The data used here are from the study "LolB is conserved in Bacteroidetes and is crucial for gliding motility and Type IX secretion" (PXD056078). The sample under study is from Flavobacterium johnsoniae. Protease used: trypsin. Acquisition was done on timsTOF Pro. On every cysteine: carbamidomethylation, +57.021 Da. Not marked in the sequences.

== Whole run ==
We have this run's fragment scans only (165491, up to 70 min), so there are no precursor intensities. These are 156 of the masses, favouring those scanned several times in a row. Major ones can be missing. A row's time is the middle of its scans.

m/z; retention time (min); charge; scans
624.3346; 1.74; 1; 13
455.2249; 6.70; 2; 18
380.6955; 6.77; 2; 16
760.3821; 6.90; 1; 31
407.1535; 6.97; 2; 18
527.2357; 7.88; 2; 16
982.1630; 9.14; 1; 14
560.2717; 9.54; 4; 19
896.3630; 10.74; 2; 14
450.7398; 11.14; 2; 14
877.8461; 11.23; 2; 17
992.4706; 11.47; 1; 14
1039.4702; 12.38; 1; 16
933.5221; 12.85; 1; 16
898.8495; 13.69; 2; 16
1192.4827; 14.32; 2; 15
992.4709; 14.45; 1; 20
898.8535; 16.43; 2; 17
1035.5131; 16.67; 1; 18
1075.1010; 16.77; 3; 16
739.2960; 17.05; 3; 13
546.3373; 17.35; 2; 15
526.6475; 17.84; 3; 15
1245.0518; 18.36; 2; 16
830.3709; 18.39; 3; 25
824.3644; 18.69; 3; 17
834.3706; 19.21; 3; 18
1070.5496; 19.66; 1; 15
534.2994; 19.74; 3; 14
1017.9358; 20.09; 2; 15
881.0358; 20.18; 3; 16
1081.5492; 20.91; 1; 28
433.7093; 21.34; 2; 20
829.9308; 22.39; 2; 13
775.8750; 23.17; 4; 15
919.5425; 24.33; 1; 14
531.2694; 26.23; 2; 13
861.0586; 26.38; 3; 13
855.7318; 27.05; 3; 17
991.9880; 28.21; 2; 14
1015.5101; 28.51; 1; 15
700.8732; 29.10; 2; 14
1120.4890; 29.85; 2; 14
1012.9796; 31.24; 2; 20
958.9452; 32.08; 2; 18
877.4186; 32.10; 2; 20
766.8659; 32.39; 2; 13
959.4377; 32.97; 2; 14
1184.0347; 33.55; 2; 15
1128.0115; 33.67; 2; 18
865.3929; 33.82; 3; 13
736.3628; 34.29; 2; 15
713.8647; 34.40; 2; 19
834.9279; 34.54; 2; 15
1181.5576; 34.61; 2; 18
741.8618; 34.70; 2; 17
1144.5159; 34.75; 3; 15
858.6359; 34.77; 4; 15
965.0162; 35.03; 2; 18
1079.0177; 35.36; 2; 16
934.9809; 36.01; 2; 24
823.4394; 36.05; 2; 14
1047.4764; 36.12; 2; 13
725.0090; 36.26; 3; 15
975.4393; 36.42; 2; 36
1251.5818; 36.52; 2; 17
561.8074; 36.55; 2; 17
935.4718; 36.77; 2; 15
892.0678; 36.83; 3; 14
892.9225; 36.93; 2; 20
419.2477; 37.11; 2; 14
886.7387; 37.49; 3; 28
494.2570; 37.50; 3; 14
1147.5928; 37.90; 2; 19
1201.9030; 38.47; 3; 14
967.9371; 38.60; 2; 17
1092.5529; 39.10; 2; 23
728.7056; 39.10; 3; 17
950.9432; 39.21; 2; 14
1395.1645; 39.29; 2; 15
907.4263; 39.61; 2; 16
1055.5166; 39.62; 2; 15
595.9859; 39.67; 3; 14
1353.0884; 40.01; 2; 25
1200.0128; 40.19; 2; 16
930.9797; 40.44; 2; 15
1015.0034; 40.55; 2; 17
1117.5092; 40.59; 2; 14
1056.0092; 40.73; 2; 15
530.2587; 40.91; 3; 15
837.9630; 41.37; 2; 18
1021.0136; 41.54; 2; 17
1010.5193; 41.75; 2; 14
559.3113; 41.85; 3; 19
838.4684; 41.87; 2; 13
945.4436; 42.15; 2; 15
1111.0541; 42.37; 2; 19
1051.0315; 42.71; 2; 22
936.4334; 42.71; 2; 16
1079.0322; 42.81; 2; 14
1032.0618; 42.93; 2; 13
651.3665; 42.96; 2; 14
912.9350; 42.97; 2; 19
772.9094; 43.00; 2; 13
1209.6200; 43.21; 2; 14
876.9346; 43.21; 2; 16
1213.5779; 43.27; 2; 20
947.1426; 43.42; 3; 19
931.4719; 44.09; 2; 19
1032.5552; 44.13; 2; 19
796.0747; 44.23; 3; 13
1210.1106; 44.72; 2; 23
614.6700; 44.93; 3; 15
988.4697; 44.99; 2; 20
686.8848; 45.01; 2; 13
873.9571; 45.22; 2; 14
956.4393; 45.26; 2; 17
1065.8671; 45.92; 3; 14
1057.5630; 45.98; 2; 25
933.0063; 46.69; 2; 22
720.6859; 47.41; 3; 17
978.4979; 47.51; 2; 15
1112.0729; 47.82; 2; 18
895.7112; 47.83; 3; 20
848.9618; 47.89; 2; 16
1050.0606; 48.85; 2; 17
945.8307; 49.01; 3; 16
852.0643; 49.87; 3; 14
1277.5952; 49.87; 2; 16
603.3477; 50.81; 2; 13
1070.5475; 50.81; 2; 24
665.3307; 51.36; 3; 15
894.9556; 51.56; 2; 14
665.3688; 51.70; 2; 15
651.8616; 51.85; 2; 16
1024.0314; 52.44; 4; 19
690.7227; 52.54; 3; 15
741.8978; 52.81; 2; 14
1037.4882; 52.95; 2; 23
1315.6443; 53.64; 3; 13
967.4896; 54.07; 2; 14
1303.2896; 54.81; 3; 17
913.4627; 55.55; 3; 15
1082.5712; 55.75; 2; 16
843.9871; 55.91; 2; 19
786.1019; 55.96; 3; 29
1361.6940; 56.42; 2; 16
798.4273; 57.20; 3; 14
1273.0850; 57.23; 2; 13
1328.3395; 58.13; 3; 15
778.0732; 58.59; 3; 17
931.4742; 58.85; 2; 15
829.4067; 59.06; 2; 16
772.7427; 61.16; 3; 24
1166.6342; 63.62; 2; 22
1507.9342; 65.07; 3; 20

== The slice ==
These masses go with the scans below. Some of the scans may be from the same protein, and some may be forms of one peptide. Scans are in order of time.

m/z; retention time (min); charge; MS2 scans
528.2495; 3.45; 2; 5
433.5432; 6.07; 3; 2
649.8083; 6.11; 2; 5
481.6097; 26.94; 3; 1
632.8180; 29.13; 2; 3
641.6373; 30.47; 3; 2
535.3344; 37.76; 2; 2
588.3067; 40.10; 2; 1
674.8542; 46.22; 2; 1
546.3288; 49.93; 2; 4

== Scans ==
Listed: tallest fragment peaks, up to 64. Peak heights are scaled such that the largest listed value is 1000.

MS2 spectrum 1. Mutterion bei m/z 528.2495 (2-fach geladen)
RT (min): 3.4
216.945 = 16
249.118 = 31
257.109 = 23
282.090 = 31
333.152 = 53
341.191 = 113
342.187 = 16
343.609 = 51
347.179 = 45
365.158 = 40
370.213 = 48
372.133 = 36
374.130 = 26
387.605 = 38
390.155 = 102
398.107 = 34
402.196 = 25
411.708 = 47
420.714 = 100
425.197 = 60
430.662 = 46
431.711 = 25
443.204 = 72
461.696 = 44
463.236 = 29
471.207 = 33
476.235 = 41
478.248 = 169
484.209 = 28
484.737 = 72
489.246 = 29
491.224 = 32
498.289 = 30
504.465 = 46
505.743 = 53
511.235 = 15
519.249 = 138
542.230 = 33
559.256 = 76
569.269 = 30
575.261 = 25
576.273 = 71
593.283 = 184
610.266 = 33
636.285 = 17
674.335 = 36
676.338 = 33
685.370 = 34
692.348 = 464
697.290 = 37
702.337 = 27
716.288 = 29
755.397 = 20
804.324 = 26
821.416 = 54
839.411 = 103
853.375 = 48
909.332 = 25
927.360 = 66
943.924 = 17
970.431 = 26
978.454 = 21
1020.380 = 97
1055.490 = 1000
Peak assignments: 1055.490 is precursor; 692.348 is y6; 593.283 is y5; 478.248 is y4; 519.249 is precursor-H2O++; 341.191 is y3; 839.411 is y7; 484.737 is y8++; 821.416 is y7-H2O; 697.290 is b6-H2O; 674.335 is y6-H2O; 575.261 is y5-H2O
Assignment: SEFVDHHGK (prob. 0.99)

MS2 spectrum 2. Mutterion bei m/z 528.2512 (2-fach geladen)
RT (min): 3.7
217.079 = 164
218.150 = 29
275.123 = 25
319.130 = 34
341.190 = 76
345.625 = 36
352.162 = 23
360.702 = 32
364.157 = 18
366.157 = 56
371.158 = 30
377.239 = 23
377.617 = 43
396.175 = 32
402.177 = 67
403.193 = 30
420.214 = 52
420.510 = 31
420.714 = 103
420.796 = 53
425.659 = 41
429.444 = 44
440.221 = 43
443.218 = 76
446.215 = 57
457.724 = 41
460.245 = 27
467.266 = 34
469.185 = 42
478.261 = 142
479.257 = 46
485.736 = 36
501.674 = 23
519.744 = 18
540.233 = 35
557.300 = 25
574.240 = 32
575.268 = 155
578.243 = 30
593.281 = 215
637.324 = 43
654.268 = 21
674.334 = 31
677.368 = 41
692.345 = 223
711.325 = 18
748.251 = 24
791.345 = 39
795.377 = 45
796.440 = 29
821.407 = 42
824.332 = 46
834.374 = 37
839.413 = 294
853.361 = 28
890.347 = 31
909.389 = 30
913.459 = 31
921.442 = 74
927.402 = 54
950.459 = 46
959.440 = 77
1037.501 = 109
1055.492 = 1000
Same precursor as scan 1 and at about the same time. The peaks in common include scan 1's y3, y5, y6 and y7.
Peak assignments: 1055.492 is precursor; 839.413 is y7; 692.345 is y6; 593.281 is y5; 217.079 is b2; 575.268 is y5-H2O; 478.261 is y4; 341.190 is y3; 420.214 is y7++; 950.459 is y8-H2O; 821.407 is y7-H2O; 674.334 is y6-H2O; 578.243 is b5; 909.389 is b8; 460.245 is y4-H2O; 352.162 is internal VDH; 519.744 is precursor-NH3++; 364.157 is b3
Assignment: SEFVDHHGK (prob. 0.99)

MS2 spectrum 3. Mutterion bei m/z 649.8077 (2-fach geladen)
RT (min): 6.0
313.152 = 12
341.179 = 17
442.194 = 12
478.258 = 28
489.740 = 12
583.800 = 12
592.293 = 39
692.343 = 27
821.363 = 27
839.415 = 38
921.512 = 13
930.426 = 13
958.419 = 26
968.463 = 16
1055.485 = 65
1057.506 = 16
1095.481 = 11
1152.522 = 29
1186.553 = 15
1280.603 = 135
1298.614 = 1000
Compared with scan 2, this peptide measures about 243.11 Da heavier. The peaks in common include that scan's y4, y6 and y7. Shifted by that mass: scan 2's b5 to 821.363 (b7 here).
Peak assignments: 1298.614 is precursor; 1055.485 is y9; 592.293 is y10++; 839.415 is y7; 478.258 is y4; 821.363 is b7; 692.343 is y6; 958.419 is b8; 968.463 is y8; 930.426 is a8; 442.194 is b4-H2O; 313.152 is b3-H2O; 1095.481 is b9
Assignment: DKSEFVDHHGK (prob. 0.99)

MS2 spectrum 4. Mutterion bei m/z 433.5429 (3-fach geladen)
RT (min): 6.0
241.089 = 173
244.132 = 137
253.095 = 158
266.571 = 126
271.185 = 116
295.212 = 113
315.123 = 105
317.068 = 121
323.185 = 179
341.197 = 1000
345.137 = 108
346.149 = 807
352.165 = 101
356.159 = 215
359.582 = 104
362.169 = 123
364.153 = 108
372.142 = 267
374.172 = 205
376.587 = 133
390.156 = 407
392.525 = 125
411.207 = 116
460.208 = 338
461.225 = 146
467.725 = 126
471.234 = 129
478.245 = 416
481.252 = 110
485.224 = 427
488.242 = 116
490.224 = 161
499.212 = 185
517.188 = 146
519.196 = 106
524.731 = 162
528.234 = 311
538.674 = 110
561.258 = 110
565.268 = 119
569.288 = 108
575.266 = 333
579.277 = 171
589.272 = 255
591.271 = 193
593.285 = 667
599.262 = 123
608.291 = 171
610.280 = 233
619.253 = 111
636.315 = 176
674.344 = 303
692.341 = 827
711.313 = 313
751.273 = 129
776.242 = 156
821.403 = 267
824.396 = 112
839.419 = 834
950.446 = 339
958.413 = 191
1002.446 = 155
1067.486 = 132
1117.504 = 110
Same neutral mass as scan 3, at another charge and at about the same time. Shared peaks include scan 3's b8, y6 and y7.
Peak assignments: 341.197 is y3; 839.419 is y7; 692.341 is y6; 593.285 is y5; 478.245 is y4; 390.156 is internal DHH; 950.446 is y8-H2O; 460.208 is b4; 575.266 is y5-H2O; 674.344 is y6-H2O; 821.403 is y7-H2O; 589.272 is b5-H2O; 958.413 is b8; 323.185 is y3-H2O; 253.095 is internal DH; 461.225 is y4-NH3; 244.132 is b2; 411.207 is y7-H2O++; 364.153 is internal SEF; 352.165 is internal VDH
Assignment: DKSEFVDHHGK (prob. 0.99)

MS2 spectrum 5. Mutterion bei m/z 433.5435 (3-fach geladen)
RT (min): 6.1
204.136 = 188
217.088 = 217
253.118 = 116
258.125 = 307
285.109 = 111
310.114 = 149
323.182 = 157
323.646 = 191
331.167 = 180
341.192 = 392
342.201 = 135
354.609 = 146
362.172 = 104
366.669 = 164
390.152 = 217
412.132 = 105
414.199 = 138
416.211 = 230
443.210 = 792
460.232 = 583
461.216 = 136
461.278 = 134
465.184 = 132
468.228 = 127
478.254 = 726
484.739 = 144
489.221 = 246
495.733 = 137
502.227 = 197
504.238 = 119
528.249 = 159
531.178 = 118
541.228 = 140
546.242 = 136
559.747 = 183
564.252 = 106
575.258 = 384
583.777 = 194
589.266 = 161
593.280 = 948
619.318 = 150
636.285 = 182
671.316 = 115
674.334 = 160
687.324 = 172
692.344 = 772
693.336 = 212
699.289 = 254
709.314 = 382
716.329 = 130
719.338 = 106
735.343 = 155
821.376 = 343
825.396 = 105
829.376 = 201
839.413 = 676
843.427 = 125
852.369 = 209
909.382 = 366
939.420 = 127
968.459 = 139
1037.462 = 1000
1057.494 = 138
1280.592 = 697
The same precursor as scan 4 and at about the same time. The peaks in common include scan 4's y3, y4, y5, y6 and y7.
Peak assignments: 1037.462 is y9-H2O; 593.280 is y5; 692.344 is y6; 478.254 is y4; 839.413 is y7; 341.192 is y3; 575.258 is y5-H2O; 821.376 is b7; 489.221 is internal VDHH; 390.152 is internal DHH; 583.777 is y10-NH3++; 204.136 is y2; 331.167 is b3; 589.266 is b5-H2O; 674.334 is y6-H2O; 528.249 is y9++; 323.182 is y3-H2O; 484.739 is y8++; 968.459 is y8; 362.172 is internal FVD
Assignment: DKSEFVDHHGK (prob. 0.99)

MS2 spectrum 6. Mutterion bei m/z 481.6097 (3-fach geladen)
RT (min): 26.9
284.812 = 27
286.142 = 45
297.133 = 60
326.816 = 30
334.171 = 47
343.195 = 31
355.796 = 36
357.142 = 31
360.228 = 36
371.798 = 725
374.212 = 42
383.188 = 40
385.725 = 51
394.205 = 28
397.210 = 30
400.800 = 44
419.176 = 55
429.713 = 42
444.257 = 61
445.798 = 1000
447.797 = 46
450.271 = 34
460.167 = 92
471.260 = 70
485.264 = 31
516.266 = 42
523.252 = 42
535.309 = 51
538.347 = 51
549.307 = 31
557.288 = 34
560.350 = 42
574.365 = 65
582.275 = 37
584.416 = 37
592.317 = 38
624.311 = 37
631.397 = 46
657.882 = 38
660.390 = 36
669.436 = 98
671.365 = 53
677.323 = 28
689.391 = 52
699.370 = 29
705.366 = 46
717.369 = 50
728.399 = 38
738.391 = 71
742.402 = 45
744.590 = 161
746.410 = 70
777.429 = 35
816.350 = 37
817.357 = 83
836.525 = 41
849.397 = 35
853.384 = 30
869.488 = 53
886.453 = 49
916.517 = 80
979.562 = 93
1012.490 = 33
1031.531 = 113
Peak assignments: 1031.531 is y10; 916.517 is y9; 746.410 is y7; 574.365 is y5; 444.257 is y4-NH3; 869.488 is b9; 671.365 is y6-H2O; 689.391 is y6; 516.266 is y10++; 728.399 is y7-H2O; 592.317 is y12-H2O++
Assignment: IKGIDGIGDLKADK (prob. 0.60)

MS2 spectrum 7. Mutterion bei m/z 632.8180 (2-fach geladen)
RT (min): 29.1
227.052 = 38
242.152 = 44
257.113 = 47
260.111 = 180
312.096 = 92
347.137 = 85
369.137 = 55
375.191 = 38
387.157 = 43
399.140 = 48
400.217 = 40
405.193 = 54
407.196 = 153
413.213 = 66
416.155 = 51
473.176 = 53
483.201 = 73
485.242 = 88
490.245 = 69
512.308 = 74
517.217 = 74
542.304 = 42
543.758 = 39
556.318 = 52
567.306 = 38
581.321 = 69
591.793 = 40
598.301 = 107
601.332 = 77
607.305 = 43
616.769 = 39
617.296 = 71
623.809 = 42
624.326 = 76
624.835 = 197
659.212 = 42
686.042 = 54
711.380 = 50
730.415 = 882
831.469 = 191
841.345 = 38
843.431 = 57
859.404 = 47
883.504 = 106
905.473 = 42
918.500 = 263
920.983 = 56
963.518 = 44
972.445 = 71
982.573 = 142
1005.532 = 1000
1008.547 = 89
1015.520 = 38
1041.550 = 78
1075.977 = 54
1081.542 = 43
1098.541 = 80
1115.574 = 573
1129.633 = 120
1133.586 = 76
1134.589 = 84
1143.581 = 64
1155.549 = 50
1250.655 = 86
Peak assignments: 1005.532 is y9; 730.415 is y6; 1115.574 is y10-H2O; 918.500 is y8; 831.469 is y7; 260.111 is b2; 407.196 is y3; 347.137 is b3; 1134.589 is y10 isotope; 1133.586 is y10; 517.217 is b5-H2O; 972.445 is b9-NH3; 416.155 is b4-H2O; 623.809 is precursor-H2O++; 567.306 is y10++
Assignment: MQSSTPLIMEK (prob. 0.99)

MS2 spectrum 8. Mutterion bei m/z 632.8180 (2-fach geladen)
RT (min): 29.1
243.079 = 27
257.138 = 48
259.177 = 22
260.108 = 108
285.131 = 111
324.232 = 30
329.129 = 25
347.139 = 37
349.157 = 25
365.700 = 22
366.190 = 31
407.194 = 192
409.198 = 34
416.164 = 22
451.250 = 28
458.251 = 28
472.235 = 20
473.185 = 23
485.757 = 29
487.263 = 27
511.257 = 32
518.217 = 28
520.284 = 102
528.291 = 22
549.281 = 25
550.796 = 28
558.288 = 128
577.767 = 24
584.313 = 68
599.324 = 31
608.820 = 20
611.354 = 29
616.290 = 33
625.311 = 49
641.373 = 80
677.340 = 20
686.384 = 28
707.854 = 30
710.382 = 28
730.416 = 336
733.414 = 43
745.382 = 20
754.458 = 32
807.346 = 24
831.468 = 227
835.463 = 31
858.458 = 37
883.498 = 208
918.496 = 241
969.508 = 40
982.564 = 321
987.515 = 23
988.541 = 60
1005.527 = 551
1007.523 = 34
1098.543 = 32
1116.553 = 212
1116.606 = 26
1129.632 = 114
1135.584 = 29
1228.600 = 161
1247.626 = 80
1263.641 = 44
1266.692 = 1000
The same precursor as scan 7 and at about the same time. Recurring here: that scan's b2, b3, y3, y6, y7, y8 and y9.
Peak assignments: 1005.527 is y9; 730.416 is y6; 918.496 is y8; 831.468 is y7; 1116.553 is y10-NH3; 407.194 is y3; 558.288 is y10-H2O++; 260.108 is b2; 520.284 is y4; 584.313 is internal PLIME; 347.139 is b3; 243.079 is b2-NH3; 329.129 is b3-H2O; 987.515 is y9-H2O; 416.164 is b4-H2O
Assignment: MQSSTPLIMEK (prob. 0.99)

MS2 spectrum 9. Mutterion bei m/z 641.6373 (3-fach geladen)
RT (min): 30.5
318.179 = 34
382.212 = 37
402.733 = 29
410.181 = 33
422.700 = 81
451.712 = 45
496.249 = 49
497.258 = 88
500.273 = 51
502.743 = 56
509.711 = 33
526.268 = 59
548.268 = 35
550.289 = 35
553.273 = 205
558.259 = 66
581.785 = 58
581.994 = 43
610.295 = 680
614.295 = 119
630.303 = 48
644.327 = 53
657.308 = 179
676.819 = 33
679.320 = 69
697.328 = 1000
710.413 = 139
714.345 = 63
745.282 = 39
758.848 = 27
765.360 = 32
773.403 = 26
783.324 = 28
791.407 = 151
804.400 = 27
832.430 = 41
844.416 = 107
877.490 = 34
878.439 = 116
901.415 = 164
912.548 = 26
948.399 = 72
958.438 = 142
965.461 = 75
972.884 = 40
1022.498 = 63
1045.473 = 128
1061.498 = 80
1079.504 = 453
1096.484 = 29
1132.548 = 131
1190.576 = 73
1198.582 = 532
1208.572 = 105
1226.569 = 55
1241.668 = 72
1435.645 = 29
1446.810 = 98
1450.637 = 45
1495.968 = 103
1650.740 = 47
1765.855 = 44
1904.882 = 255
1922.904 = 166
Peak assignments: nothing assigned
Assignment: unassigned

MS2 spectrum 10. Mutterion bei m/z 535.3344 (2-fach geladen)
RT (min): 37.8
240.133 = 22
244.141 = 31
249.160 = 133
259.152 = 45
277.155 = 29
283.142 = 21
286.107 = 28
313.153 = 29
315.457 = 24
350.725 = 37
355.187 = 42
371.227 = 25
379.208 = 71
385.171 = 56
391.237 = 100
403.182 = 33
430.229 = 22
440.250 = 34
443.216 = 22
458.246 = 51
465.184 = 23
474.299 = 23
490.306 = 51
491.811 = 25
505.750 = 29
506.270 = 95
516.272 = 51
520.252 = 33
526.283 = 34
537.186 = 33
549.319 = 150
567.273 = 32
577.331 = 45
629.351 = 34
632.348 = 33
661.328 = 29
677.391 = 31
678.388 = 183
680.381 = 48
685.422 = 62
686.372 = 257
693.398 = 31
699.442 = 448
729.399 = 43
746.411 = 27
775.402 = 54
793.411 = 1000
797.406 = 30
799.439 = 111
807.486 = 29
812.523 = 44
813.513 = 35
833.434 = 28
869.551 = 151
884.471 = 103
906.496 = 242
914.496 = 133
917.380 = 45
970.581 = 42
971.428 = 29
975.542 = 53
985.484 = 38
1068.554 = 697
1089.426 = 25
Peak assignments: 699.442 is y6; 869.551 is y8; 812.523 is y7; 970.581 is y9; 371.227 is b4; 240.133 is b3-H2O
Assignment: VTGLPQITIK (prob. 0.90)

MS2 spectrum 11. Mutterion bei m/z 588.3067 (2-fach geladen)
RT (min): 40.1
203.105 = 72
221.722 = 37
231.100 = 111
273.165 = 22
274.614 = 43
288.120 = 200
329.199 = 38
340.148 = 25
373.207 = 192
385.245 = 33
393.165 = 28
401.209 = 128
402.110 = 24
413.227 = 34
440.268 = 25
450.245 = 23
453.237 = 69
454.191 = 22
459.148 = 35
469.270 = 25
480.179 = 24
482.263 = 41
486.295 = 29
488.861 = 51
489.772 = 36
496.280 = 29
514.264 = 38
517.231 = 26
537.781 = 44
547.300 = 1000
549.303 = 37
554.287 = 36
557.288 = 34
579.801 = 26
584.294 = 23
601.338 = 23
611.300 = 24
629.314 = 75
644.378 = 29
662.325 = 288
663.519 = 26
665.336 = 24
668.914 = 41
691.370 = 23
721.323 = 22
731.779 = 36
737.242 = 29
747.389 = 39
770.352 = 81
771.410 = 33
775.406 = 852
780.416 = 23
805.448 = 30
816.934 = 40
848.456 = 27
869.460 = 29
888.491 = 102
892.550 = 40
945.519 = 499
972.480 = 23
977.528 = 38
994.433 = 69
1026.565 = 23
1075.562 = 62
Peak assignments: 547.300 is y4; 775.406 is y6; 945.519 is y8; 662.325 is y5; 288.120 is b3; 373.207 is a4; 401.209 is b4; 231.100 is b2; 888.491 is y7; 629.314 is b6; 203.105 is a2; 537.781 is y9++; 496.280 is b5-H2O; 579.801 is precursor-NH3++; 611.300 is b6-H2O; 450.245 is y3
Assignment: TEGILDPFQR (prob. 0.99)

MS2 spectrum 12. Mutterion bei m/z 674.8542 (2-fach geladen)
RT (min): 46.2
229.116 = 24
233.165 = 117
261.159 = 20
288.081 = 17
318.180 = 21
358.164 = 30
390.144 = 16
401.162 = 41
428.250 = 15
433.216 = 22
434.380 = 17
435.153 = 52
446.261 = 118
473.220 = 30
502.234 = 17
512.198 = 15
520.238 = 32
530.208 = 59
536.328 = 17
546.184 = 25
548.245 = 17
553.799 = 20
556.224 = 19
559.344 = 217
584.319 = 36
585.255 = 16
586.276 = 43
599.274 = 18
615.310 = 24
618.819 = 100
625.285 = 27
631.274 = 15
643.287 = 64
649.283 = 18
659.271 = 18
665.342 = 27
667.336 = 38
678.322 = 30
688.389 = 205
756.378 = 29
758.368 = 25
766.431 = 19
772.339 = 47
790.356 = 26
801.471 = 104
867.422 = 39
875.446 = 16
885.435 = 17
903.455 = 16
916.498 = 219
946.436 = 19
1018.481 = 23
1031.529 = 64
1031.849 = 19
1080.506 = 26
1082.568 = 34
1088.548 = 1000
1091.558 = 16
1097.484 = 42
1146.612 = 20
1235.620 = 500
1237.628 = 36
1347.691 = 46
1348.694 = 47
Peak assignments: 1088.548 is y10; 1235.620 is y11; 916.498 is y8; 559.344 is y5; 688.389 is y6; 446.261 is y4; 233.165 is a2; 801.471 is y7; 1031.529 is y9; 435.153 is internal FGDD; 772.339 is b7-H2O; 1348.694 is precursor; 520.238 is a5; 358.164 is internal DLE; 790.356 is b7; 433.216 is b4; 318.180 is b3; 261.159 is b2; 548.245 is b5; 288.081 is internal GDD; 885.435 is b8-H2O; 875.446 is a8; 903.455 is b8; 428.250 is y4-H2O
Assignment: IFGDDLEILDAK (prob. 0.99)

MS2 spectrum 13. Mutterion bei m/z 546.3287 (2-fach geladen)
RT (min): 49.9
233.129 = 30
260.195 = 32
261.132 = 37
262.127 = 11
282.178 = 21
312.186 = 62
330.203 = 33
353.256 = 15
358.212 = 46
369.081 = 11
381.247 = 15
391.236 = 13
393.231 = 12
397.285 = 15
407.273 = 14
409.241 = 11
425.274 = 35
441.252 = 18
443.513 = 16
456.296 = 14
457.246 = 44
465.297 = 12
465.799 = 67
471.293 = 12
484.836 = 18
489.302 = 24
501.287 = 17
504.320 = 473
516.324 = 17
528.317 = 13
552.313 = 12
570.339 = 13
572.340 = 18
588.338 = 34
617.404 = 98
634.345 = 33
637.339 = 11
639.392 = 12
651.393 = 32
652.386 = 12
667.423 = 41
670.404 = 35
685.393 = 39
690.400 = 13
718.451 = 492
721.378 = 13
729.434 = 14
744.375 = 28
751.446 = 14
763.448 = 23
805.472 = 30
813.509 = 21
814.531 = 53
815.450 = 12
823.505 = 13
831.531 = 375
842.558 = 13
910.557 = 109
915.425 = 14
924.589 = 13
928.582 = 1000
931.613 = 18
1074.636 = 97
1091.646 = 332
Peak assignments: 928.582 is y8; 718.451 is y6; 504.320 is y4; 831.531 is y7; 1091.646 is precursor; 617.404 is y5; 358.212 is internal IPF; 457.246 is b4-H2O; 685.393 is b6; 425.274 is internal PLTI; 588.338 is b5; 260.195 is y2; 233.129 is a2; 813.509 is y7-H2O; 407.273 is y3; 570.339 is b5-H2O
Assignment: YPLTIPFIK (prob. 0.99)

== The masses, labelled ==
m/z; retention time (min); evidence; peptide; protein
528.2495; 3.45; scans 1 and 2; SEFVDHHGK; DUF4870 domain-containing protein (A5FNJ4)
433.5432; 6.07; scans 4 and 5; DKSEFVDHHGK; DUF4870 domain-containing protein (A5FNJ4)
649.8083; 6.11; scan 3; DKSEFVDHHGK; DUF4870 domain-containing protein (A5FNJ4)
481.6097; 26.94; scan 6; IKGIDGIGDLKADK (uncertain); Cobalt-zinc-cadmium resistance protein CzcA (A0A1M5MNE7), if the peptide is right
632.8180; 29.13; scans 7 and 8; MQSSTPLIMEK; DUF4870 domain-containing protein (A5FNJ4)
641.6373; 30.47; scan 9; not assigned; -
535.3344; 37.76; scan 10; VTGLPQITIK; Cobalt-zinc-cadmium resistance protein CzcA (A0A1M5MNE7)
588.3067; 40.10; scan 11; TEGILDPFQR; Cobalt-zinc-cadmium resistance protein CzcA (A0A1M5MNE7)
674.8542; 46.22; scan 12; IFGDDLEILDAK; Cobalt-zinc-cadmium resistance protein CzcA (A0A1M5MNE7)
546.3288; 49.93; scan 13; YPLTIPFIK; DUF4870 domain-containing protein (A5FNJ4)

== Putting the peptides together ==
- Scans 1, 2, 3, 4, 5, 7, 8 and 13: 4 peptides of DUF4870 domain-containing protein (Fjoh_0194, A5FNJ4). These scans cover residues 1-11, 48-58 and 151-159 of its 159 residues.
- Scans 10, 11 and 12: 3 peptides of Cobalt-zinc-cadmium resistance protein CzcA (SAMN05444388_104237, A0A1M5MNE7). These scans cover residues 688-699, 721-730 and 956-965 of its 1039 residues. Scan 6 may belong here too.